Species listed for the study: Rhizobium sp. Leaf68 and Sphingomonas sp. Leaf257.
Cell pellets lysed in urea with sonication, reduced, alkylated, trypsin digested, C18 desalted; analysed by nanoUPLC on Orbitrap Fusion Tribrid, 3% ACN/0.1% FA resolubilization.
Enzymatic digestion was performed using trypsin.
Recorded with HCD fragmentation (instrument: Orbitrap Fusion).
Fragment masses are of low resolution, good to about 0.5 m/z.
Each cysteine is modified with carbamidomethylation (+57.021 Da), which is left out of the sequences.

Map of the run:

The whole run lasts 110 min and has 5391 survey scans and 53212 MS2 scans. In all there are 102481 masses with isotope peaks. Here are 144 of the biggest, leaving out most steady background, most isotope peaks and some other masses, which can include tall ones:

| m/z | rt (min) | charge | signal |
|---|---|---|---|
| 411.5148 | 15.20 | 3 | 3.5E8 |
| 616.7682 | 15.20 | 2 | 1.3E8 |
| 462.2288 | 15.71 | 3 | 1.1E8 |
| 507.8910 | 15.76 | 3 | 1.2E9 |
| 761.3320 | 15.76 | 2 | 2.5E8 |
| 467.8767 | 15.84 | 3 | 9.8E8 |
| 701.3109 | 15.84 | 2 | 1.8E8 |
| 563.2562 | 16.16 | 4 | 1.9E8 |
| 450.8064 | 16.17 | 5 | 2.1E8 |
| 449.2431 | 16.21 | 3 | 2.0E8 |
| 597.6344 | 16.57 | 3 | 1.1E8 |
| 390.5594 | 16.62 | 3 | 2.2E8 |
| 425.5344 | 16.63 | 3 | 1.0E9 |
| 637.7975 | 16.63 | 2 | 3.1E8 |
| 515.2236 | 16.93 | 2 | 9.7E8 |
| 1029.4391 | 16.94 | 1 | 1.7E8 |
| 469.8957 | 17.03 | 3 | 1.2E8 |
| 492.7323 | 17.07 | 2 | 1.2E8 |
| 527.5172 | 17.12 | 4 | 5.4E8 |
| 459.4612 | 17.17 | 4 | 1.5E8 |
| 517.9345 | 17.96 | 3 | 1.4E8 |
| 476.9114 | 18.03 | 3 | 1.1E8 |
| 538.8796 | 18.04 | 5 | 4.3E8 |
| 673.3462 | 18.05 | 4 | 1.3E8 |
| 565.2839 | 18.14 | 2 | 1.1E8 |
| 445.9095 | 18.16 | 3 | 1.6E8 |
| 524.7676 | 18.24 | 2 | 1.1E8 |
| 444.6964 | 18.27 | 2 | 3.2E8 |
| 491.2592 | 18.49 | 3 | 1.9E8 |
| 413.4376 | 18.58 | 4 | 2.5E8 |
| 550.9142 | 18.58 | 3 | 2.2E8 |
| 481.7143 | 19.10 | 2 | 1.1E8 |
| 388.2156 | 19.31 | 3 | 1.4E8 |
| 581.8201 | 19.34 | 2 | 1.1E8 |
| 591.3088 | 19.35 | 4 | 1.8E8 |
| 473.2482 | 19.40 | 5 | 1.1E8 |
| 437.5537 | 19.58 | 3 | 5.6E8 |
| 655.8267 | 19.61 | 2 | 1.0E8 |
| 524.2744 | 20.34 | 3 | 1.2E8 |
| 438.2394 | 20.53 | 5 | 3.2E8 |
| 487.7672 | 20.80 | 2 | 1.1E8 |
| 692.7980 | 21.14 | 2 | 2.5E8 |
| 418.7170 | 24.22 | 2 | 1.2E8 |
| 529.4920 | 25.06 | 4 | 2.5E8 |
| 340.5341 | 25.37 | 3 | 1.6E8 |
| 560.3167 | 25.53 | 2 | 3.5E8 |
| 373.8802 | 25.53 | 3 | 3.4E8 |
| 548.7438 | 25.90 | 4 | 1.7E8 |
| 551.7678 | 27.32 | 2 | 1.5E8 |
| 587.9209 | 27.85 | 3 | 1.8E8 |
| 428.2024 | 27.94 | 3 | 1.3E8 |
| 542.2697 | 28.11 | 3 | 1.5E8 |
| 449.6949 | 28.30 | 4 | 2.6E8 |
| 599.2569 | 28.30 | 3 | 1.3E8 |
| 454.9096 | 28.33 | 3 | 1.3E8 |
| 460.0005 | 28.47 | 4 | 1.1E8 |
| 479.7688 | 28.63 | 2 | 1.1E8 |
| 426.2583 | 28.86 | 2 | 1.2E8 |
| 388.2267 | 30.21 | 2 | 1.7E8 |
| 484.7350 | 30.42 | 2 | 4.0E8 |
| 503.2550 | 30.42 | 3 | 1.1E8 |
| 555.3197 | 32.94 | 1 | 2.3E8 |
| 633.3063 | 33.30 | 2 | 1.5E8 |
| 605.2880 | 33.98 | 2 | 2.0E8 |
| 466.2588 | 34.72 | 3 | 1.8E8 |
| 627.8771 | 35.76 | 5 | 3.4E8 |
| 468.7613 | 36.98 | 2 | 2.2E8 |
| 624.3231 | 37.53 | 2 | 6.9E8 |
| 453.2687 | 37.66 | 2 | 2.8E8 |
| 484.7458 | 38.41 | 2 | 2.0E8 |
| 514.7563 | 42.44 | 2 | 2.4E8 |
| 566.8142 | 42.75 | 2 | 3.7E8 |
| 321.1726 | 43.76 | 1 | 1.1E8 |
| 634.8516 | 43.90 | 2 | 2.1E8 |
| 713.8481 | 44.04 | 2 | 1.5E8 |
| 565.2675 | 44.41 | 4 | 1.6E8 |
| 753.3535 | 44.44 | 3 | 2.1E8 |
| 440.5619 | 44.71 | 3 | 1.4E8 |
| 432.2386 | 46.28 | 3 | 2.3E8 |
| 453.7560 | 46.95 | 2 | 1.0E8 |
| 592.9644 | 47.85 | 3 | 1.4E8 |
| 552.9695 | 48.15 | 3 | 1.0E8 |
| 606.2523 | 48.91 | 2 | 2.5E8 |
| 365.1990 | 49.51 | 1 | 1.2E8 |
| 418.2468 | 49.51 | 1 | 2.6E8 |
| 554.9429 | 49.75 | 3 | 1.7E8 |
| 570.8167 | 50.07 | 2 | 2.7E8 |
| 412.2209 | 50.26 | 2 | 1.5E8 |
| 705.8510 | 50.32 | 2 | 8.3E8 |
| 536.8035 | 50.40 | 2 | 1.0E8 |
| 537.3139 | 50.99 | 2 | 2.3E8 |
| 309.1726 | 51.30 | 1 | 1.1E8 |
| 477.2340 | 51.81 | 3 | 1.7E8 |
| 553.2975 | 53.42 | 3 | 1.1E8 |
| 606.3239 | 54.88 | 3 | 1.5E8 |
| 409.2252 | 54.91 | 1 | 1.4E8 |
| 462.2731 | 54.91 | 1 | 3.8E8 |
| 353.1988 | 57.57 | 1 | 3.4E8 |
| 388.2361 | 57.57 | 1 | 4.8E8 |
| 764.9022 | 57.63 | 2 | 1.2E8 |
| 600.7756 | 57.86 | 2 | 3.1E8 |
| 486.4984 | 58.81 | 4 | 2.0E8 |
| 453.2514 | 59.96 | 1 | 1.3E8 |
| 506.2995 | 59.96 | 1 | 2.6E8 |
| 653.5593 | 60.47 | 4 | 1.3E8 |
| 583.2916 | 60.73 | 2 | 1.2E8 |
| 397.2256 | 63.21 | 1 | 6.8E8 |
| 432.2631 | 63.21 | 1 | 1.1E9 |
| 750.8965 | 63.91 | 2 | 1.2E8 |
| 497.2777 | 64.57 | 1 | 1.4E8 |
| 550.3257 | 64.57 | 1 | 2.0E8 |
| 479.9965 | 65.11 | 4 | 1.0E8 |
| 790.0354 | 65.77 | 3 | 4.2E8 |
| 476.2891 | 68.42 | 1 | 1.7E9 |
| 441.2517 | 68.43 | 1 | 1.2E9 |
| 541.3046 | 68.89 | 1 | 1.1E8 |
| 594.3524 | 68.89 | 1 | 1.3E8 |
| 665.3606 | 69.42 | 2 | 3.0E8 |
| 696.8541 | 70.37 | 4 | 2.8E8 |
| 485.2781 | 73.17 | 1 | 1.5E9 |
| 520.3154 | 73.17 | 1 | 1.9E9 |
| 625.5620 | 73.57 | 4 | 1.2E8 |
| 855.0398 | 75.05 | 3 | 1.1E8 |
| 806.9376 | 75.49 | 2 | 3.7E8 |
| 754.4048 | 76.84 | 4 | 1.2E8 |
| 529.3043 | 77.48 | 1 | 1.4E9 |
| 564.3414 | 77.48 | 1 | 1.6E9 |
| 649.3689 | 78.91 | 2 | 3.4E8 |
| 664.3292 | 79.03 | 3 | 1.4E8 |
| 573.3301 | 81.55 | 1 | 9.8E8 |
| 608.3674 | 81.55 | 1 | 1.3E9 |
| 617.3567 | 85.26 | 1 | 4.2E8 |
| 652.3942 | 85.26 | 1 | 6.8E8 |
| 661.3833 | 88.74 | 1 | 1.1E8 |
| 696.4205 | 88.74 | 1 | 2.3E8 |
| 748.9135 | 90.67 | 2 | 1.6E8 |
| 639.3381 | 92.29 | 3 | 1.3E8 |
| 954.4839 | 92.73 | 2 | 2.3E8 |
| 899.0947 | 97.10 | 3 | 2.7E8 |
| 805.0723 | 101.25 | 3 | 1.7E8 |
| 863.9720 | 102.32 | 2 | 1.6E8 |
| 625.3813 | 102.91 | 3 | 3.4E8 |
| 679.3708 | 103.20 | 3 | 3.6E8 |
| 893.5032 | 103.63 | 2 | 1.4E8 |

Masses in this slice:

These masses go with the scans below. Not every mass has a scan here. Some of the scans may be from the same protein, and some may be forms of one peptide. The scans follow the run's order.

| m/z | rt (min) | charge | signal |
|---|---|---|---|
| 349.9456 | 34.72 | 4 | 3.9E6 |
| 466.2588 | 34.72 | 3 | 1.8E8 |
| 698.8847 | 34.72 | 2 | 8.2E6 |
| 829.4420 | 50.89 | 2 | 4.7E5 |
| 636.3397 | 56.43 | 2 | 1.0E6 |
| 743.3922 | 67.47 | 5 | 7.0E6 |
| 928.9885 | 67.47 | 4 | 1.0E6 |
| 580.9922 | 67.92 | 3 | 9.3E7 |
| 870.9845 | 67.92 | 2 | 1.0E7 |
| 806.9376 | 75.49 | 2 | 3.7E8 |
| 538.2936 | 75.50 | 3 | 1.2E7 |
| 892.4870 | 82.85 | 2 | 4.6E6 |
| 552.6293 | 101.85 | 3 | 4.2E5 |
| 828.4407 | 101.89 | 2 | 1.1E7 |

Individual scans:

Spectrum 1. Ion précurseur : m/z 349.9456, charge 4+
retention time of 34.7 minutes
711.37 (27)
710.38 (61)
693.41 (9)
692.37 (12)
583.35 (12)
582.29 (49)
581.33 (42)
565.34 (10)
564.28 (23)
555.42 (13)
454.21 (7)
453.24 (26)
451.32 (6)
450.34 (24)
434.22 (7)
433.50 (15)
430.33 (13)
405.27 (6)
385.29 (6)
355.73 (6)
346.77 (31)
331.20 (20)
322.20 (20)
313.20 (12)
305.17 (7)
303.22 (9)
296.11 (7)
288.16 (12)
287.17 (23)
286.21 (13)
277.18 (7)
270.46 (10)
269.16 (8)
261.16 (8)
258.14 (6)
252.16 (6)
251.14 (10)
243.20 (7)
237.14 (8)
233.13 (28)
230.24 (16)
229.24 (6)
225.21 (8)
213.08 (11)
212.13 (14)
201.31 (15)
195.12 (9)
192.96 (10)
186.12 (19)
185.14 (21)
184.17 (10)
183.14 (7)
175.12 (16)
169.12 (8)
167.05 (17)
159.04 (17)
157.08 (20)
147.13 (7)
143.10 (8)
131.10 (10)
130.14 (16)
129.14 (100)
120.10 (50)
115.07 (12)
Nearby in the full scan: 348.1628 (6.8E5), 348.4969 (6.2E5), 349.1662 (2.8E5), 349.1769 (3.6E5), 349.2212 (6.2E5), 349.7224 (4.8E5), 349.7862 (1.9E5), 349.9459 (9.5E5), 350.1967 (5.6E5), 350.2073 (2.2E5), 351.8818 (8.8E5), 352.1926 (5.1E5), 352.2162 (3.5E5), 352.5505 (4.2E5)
Peak identities:
y1 +K 147.13
y2 +R 303.22
y3 +F 450.34
y4 +M 581.33
y5 +E 710.38
y5++ 355.73
y6++ +V 405.27
y7++ +G 434.22
b2 +KT 230.24
b3 +T 331.20
b4 +V 430.33
y1-H2O 129.14
y4-NH3 564.28
y5-H2O 692.37
b2-H2O 212.13
b3-H2O 313.20
imm. F 120.10
y3 iso1 451.32
y4-NH3 iso1 565.34
y5 iso1 711.37
Rank 1: KTTVTGVEMFRK
Reliability: firm

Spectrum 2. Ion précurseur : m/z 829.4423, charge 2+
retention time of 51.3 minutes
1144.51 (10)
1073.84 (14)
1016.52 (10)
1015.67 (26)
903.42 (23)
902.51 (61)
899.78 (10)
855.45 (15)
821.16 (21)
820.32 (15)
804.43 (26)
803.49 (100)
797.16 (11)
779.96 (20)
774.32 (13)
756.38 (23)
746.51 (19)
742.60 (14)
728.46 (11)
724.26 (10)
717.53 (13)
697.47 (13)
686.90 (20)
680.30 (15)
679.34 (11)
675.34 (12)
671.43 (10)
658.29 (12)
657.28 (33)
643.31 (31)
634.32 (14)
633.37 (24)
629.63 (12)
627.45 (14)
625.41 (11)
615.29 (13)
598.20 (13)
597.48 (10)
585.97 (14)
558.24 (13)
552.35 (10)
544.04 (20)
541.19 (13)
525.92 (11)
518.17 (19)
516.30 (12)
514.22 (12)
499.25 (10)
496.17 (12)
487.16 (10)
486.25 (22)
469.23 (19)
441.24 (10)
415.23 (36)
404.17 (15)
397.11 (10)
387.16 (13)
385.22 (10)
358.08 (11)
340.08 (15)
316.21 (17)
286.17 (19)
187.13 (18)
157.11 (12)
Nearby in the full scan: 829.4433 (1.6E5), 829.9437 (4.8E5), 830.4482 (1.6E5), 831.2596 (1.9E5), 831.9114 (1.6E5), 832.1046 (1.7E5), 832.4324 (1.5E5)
Peak identities:
y3 +TRK 404.17
y5 +ND 633.37
y6 +I 746.51
y7 +G 803.49
y8 +V 902.51
y9 +I 1015.67
y12++ +EVE 686.90
y14++ +GE 779.96
b2 +VG 157.11
b3 +E 286.17
b4 +E 415.23
b5 +V 514.22
b6 +E 643.31
b7 +I 756.38
b8 +V 855.45
b4-H2O 397.11
b6-H2O 625.41
a5 486.25
a6 615.29
y6-H2O or a7 728.46
precursor-H2O++ 820.32
y7 iso1 804.43
y8 iso1 903.42
y9 iso1 1016.52
Rank 1: VGEEVEIVGINDTRK
Reliability: firm

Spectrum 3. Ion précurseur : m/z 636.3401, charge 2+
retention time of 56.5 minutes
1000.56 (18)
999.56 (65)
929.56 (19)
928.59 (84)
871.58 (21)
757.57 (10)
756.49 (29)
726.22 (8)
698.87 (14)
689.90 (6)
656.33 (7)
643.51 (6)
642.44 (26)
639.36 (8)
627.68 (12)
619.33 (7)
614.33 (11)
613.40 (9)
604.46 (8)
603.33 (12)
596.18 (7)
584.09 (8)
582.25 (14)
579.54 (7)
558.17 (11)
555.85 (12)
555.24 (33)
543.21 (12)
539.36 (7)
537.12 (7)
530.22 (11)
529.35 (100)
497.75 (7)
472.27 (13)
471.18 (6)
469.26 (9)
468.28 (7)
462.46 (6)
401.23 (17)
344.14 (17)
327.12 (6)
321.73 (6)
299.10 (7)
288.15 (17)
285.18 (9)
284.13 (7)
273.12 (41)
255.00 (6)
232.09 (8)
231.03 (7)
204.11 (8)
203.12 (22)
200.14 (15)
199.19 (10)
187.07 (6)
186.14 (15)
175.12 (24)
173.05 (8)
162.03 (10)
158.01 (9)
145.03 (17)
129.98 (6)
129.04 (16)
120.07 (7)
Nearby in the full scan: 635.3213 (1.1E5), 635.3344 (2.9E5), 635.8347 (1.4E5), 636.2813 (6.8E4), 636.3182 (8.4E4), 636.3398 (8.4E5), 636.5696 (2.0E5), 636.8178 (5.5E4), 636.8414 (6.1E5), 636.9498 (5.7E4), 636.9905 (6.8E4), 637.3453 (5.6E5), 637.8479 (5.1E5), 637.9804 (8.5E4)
Peak identities:
y1 +R 175.12
y2 +I 288.15
y4 +AL 472.27
y5 +G 529.35
y6 +I 642.44
y6++ 321.73
y7 +N 756.49
y8 +D 871.58
y9 +G 928.59
y10 +A 999.56
b2 +SG 145.03
b3 +Q 273.12
b4 +A 344.14
y1-NH3 158.01
y11-H2O++ 555.24
b3-H2O 255.00
b4-NH3 327.12
b8-NH3 726.22
b5 or y3 401.23
y5 iso1 530.22
y6 iso1 643.51
y7 iso1 757.57
y9 iso1 929.56
y10 iso1 1000.56
Rank 1: SGQAGDNIGALIR
Reliability: firm

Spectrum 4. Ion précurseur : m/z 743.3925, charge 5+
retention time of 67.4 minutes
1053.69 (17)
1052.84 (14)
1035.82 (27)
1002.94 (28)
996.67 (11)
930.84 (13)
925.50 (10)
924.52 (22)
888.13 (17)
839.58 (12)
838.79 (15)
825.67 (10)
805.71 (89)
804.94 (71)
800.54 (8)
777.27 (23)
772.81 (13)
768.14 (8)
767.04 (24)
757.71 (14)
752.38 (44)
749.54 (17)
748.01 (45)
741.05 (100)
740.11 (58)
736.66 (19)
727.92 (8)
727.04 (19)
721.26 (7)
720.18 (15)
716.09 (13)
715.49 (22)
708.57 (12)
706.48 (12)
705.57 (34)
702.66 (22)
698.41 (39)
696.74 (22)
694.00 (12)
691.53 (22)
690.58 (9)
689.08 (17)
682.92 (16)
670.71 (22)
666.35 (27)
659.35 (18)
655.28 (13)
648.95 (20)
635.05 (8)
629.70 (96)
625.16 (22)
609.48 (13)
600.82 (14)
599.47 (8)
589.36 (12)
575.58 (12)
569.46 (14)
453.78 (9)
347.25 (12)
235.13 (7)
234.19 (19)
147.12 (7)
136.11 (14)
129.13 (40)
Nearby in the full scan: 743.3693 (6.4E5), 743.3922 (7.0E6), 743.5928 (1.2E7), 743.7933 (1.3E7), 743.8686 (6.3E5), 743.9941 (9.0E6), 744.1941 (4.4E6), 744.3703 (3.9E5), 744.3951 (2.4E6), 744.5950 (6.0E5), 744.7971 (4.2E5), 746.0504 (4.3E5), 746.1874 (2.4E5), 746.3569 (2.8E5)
Peak identities:
y1 +K 147.12
y2 +S 234.19
y3 +L 347.25
y5 +YV 609.48
y8 +SEV 924.52
y14++ 825.67
y19+++ 702.66
b11++ 599.47
b13++ +VL 705.57
b14++ +A 741.05
b15++ +K 804.94
b19+++ 655.28
b22+++ +TPH 767.04
a2 or y1-H2O 129.13
y6 or y12++ 708.57
precursor-H2O^5 740.11
imm. Y 136.11
Rank 1: GVARDEVERGQVLAKPGSITPHTDFQSEVYVLSK
Reliability: firm

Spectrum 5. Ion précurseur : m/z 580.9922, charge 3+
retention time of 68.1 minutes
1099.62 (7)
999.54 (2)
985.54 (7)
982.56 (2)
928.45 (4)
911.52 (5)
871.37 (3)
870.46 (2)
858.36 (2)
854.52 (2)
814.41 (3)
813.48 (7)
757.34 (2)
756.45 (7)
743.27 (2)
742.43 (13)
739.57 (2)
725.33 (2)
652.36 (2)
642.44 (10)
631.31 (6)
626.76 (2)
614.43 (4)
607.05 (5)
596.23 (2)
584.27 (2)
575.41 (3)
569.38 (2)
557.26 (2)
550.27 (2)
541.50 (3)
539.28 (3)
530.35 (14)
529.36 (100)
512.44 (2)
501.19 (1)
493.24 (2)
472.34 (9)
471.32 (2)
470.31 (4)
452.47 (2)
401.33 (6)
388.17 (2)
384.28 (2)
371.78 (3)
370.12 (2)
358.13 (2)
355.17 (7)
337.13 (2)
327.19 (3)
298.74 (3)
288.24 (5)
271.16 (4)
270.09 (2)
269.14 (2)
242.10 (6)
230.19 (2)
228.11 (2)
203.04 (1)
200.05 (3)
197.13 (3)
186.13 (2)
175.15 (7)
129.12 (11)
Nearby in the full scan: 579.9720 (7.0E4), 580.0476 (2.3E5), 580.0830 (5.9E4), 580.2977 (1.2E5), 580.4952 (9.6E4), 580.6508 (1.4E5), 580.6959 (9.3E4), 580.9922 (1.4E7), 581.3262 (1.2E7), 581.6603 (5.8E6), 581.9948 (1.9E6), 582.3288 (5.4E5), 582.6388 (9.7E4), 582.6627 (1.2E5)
Against scan 3, the neutral mass is about 469.29 Da heavier. Shared peaks include scan 3's y1, y2, y4, y5, y6, y7, y9 and y10. Shifted by that mass: that scan's b2 to 614.43 (b6 here), b3 to 742.43 (b7 here), b4 to 813.48 (b8 here).
Peak identities:
y1 +R 175.15
y2 +I 288.24
y3 +L 401.33
y4 +A 472.34
y5 +G 529.36
y6 +I 642.44
y7 +N 756.45
y9 +GD 928.45
y10 +A 999.54
b2 +KL 242.10
b3 +L 355.17
b4 +D 470.31
b6 +SG 614.43
b7 +Q 742.43
b7++ 371.78
b8 +A 813.48
b9 +G 870.46
b10 +D 985.54
b11 +N 1099.62
b11++ 550.27
b12++ +I 607.05
y2-NH3 271.16
y3-NH3 384.28
y5-NH3 512.44
y9-NH3 911.52
y10-NH3 982.56
b5-H2O 539.28
b4 iso1 471.32
y5 iso1 530.35
b7 iso1 743.27
y7 iso1 757.34
b8 iso1 814.41
Rank 1: KLLDSGQAGDNIGALIR
Reliability: firm

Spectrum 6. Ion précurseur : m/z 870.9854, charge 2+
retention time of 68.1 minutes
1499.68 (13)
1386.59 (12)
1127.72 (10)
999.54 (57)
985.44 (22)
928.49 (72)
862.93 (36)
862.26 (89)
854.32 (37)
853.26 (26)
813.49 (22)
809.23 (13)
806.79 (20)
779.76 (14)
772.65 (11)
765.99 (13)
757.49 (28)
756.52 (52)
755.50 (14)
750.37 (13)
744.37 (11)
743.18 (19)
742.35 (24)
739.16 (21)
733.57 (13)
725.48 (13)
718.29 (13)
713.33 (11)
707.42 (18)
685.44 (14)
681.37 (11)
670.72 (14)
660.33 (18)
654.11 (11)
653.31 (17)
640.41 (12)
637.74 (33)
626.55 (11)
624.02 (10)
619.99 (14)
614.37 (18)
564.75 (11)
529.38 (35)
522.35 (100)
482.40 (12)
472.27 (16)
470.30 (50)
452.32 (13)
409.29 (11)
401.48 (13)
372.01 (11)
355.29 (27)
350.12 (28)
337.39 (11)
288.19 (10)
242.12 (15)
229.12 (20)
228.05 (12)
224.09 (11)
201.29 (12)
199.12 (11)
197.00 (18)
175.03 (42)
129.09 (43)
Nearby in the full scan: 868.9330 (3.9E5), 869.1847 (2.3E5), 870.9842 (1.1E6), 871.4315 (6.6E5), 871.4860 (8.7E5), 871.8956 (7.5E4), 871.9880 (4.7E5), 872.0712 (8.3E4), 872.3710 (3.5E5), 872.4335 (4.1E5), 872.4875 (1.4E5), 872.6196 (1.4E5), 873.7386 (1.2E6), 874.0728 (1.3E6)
Same neutral mass as scan 5, in a different charge state and at about the same time. Recurring here: scan 5's b10, y1, y2, y4, y5, y7, y9 and y10.
Peak identities:
y1 +R 175.03
y2 +I 288.19
y4 +AL 472.27
y5 +G 529.38
y7 +NI 756.52
y9 +GD 928.49
y10 +A 999.54
y11 +Q 1127.72
y14 +DSG 1386.59
y15 +L 1499.68
y15++ 750.37
b2 +KL 242.12
b3 +L 355.29
b4 +D 470.30
b6 +SG 614.37
b7 +Q 742.35
b8 +A 813.49
b10 +GD 985.44
b2-H2O 224.09
b3-H2O 337.39
b4-H2O 452.32
b7-NH3 725.48
precursor-H2O++ 862.26
precursor-NH3++ 862.93
y7 iso1 757.49
Rank 1: KLLDSGQAGDNIGALIR
Reliability: firm

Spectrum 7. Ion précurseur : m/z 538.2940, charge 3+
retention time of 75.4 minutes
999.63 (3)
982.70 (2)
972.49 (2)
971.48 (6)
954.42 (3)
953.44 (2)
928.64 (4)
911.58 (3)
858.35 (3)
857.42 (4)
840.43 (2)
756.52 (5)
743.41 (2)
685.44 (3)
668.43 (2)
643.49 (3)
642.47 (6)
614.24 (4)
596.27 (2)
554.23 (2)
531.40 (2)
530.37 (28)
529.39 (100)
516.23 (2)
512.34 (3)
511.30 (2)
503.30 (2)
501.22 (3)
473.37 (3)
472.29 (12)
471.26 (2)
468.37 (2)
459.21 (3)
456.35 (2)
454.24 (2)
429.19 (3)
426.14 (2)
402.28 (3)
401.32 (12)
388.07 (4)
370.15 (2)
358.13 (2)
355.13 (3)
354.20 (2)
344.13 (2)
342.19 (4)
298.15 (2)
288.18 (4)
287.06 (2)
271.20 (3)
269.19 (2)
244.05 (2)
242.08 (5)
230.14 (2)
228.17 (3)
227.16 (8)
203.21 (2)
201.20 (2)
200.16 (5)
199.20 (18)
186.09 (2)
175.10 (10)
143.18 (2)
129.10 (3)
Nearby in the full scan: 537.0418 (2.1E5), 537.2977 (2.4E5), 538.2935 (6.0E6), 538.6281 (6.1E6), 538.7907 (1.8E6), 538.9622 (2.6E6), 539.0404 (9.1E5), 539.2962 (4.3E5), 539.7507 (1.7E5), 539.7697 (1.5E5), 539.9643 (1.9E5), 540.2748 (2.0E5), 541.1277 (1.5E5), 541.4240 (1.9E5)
Compared with scan 5, the neutral mass is about 128.09 Da lighter. Shared peaks include that scan's y2, y3, y4, y5, y6, y7, y9 and y10. Shifted by that mass: scan 5's b3 to 227.16 (b2 here), b4 to 342.19 (b3 here), b8 to 685.44 (b7 here), b10 to 857.42 (b9 here), b11 to 971.48 (b10 here).
Peak identities:
y1 +R 175.10
y2 +I 288.18
y3 +L 401.32
y4 +A 472.29
y5 +G 529.39
y6 +I 642.47
y7 +N 756.52
y9 +GD 928.64
y10 +A 999.63
b2 +LL 227.16
b3 +D 342.19
b7 685.44
b9 +GD 857.42
b10 +N 971.48
y2-NH3 271.20
y5-NH3 512.34
b7-NH3 668.43
b10-NH3 954.42
a2 199.20
y3 iso1 402.28
y4 iso1 473.37
y5 iso1 530.37
y6 iso1 643.49
b10 iso1 972.49
Rank 1: LLDSGQAGDNIGALIR
Reliability: firm

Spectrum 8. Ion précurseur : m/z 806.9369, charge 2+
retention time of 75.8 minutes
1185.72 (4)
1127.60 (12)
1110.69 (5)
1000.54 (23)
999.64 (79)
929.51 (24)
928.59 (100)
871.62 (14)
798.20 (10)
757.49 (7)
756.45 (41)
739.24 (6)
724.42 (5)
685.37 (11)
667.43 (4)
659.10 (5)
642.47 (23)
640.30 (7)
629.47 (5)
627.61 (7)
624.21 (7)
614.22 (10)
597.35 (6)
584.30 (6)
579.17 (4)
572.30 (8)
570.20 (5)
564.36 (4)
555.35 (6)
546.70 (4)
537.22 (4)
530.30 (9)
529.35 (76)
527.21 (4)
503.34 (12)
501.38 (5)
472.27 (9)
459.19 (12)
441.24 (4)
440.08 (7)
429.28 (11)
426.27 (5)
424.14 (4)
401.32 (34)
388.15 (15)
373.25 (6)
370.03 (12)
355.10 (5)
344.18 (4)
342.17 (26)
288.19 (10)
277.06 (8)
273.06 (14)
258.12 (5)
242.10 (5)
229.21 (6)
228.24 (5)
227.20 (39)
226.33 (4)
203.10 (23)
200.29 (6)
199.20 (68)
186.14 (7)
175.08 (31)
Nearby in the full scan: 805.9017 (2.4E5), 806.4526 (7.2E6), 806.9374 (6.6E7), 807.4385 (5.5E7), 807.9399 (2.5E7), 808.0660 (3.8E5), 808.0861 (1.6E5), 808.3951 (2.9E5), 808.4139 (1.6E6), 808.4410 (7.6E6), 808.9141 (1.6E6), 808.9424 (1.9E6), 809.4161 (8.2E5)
Same neutral mass as scan 7, at another charge and at about the same time. The peaks in common include scan 7's y2, y3, y4, y5, y6, y7, y9 and y10.
Peak identities:
y1 +R 175.08
y2 +I 288.19
y3 +L 401.32
y4 +A 472.27
y5 +G 529.35
y6 +I 642.47
y7 +N 756.45
y8 +D 871.62
y9 +G 928.59
y10 +A 999.64
y11 +Q 1127.60
y11++ 564.36
b2 +LL 227.20
b3 +D 342.17
b4 +S 429.28
b6 +GQ 614.22
b7 +A 685.37
y11-NH3 1110.69
b6-NH3 597.35
b7-H2O 667.43
b8-H2O 724.42
a2 199.20
precursor-H2O++ 798.20
y5 iso1 530.30
y7 iso1 757.49
y9 iso1 929.51
y10 iso1 1000.54
Rank 1: LLDSGQAGDNIGALIR
Reliability: firm

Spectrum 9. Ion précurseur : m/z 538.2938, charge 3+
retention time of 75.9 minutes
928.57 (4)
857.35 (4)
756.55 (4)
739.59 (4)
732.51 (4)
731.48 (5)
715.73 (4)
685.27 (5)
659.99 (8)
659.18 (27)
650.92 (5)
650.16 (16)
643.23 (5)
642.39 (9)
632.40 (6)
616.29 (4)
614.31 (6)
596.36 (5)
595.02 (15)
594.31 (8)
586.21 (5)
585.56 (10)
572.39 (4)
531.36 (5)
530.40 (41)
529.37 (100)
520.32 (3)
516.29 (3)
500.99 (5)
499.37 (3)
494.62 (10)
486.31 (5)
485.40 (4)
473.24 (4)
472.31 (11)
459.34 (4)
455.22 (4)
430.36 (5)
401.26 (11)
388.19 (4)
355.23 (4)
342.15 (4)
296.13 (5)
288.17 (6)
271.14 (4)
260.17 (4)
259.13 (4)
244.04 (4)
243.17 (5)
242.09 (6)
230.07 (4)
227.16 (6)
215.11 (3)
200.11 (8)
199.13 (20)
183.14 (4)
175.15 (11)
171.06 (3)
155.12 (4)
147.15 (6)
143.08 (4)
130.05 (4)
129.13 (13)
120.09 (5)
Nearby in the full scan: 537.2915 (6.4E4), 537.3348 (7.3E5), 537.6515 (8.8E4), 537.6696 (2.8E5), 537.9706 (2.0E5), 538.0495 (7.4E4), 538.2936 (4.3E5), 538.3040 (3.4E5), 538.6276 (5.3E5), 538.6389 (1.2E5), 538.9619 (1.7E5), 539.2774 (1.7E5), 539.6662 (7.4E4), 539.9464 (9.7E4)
Same neutral mass as scan 8, at another charge and at about the same time. Shared peaks include that scan's y1, y2, y3, y4, y5, y6, y7 and y9.
Peak identities:
y1 +R 175.15
y2 +I 288.17
y3 +L 401.26
y4 +A 472.31
y5 +G 529.37
y6 +I 642.39
y7 +N 756.55
y9 +GD 928.57
b2 +LL 227.16
b3 +D 342.15
b6 +SGQ 614.31
b9 +AGD 857.35
y2-NH3 271.14
a2 199.13
y4 iso1 473.24
y5 iso1 530.40
y6 iso1 643.23
Rank 1: LLDSGQAGDNIGALIR
Reliability: firm

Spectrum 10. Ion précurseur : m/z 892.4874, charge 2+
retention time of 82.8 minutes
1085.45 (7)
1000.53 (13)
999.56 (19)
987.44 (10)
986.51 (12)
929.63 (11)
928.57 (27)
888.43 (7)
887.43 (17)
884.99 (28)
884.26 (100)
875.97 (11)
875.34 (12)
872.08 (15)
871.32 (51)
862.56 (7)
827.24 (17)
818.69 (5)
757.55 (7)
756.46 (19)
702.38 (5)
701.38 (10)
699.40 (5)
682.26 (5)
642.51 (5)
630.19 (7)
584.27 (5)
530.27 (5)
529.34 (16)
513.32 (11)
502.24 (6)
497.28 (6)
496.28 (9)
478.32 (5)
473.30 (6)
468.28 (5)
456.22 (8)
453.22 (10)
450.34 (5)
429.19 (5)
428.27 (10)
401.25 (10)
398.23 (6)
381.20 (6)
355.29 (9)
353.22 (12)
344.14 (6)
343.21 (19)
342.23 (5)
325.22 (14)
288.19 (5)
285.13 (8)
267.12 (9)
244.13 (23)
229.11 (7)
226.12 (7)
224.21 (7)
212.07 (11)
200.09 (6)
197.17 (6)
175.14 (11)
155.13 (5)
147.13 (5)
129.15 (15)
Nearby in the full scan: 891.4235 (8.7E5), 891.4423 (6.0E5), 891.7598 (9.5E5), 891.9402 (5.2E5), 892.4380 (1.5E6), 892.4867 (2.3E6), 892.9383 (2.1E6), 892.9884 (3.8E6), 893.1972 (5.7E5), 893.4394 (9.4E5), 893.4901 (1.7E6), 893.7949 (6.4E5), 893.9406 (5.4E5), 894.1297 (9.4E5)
Against scan 6, the neutral mass is about 43.00 Da heavier. Shared peaks include that scan's y1, y2, y5, y7, y9 and y10. Moved by the same mass: scan 6's b2 to 285.13, b3 to 398.23, b4 to 513.32.
Peak identities:
y1 +R 175.14
y2 +I 288.19
y3 +L 401.25
y5 +GA 529.34
y6 +I 642.51
y7 +N 756.46
y8 +D 871.32
y9 +G 928.57
y10 +A 999.56
b2 +(carb)-KL 285.13
b3 +L 398.23
b4 +D 513.32
b2-H2O 267.12
b3-NH3 381.20
b4-NH3 496.28
y5 iso1 530.27
y9 iso1 929.63
y10 iso1 1000.53
Rank 1: (carb)-KLLDSGQAGDNIGALIR
Reliability: fair

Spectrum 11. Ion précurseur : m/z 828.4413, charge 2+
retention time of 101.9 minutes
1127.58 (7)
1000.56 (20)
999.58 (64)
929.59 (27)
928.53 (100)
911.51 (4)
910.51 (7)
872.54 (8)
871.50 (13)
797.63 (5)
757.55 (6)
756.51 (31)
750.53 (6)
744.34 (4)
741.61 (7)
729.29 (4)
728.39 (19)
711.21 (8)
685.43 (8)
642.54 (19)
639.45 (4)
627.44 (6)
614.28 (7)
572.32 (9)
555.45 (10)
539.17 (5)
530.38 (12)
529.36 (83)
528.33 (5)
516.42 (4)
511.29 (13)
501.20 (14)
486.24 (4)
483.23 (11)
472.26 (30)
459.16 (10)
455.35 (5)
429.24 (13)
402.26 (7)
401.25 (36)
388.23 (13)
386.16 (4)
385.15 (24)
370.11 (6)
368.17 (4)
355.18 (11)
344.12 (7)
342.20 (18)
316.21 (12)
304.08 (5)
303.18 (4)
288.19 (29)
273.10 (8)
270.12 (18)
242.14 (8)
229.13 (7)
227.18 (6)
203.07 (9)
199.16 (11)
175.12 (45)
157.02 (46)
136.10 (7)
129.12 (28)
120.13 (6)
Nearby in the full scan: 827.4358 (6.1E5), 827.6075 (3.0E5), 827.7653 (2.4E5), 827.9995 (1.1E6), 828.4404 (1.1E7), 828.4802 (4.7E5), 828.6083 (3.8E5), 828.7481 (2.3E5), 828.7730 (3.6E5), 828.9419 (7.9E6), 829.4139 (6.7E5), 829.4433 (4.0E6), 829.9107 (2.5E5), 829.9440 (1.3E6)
Relative to scan 7, the neutral mass is about 43.01 Da heavier. The peaks in common include scan 7's y1, y2, y3, y5, y6, y7, y9 and y10. Shifted by that mass: scan 7's b2 to 270.12, b3 to 385.15, b7 to 728.39.
Peak identities:
y1 +R 175.12
y2 +I 288.19
y3 +L 401.25
y5 +GA 529.36
y6 +I 642.54
y7 +N 756.51
y8 +D 871.50
y9 +G 928.53
y10 +A 999.58
y15++ 750.53
b1 +(carb)-L 157.02
b2 +L 270.12
b3 +D 385.15
b7 728.39
y4-NH3 455.35
y9-H2O 910.51
y11-H2O++ 555.45
b3-NH3 368.17
b5-H2O 511.29
b6-H2O 639.45
b7-NH3 711.21
a1 129.12
a2 242.14
a5 501.20
b4 or y4 472.26
b3 iso1 386.16
y3 iso1 402.26
y5 iso1 530.38
b7 iso1 729.29
y7 iso1 757.55
y8 iso1 872.54
y9 iso1 929.59
y10 iso1 1000.56
Rank 1: (carb)-LLDSGQAGDNIGALIR
Reliability: fair

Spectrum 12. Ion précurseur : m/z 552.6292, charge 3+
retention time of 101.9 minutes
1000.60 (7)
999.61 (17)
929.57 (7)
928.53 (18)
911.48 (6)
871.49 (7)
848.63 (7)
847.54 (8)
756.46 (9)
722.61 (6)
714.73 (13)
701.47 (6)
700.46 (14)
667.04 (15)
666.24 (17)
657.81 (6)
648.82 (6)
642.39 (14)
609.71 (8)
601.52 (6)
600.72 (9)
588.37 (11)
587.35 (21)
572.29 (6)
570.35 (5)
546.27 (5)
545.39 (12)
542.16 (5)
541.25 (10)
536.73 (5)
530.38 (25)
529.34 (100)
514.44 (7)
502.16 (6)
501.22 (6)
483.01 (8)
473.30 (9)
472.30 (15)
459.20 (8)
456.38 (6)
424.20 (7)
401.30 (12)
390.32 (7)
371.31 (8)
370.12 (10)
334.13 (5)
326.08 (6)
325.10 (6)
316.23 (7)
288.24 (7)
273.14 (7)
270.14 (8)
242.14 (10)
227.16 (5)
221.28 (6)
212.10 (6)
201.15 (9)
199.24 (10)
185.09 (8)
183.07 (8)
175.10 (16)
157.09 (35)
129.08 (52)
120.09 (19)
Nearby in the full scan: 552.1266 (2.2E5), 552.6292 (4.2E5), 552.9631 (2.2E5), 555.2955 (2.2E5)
Relative to scan 7, the neutral mass is about 43.01 Da heavier. The peaks in common include that scan's y2, y3, y4, y5, y6, y7, y9 and y10.
Peak identities:
y1 +R 175.10
y2 +I 288.24
y3 +L 401.30
y3++ 201.15
y4 +A 472.30
y5 +G 529.34
y6 +I 642.39
y7 +N 756.46
y8 +D 871.49
y9 +G 928.53
y10 +A 999.61
b1 +(carb)-L 157.09
y9-NH3 911.48
a1 129.08
a2 242.14
a5 501.22
y5 iso1 530.38
y9 iso1 929.57
y10 iso1 1000.60
Rank 1: (carb)-LLDSGQAGDNIGALIR
Reliability: good

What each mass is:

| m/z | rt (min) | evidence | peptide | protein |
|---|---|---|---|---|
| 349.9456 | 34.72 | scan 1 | KTTVTGVEMFRK | tuf |
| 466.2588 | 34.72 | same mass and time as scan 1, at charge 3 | KTTVTGVEMFRK | tuf |
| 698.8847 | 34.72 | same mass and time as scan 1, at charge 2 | KTTVTGVEMFRK | tuf |
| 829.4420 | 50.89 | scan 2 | VGEEVEIVGINDTRK | tuf |
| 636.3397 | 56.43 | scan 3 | SGQAGDNIGALIR | tuf |
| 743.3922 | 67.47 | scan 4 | GVARDEVERGQVLAKPGSITPHTDFQSEVYVLSK | tuf |
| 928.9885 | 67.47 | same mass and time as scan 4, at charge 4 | GVARDEVERGQVLAKPGSITPHTDFQSEVYVLSK | tuf |
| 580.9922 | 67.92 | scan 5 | KLLDSGQAGDNIGALIR | tuf |
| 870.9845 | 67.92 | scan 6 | KLLDSGQAGDNIGALIR | tuf |
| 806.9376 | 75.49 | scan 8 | LLDSGQAGDNIGALIR | tuf |
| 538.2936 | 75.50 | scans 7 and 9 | LLDSGQAGDNIGALIR | tuf |
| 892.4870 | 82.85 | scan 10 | (carb)-KLLDSGQAGDNIGALIR (uncertain) | tuf, if the peptide is right |
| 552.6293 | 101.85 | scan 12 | (carb)-LLDSGQAGDNIGALIR | tuf |
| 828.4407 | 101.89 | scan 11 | (carb)-LLDSGQAGDNIGALIR (uncertain) | tuf, if the peptide is right |

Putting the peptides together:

- Scans 1, 2, 3, 4, 5, 6, 7, 8, 9 and 12: 6 peptides of Elongation factor Tu (tuf, A0A147J9N6, Sphingomonas sanguinis). These scans cover residues 242-317 of its 397 residues. Scans 10 and 11 may belong here too.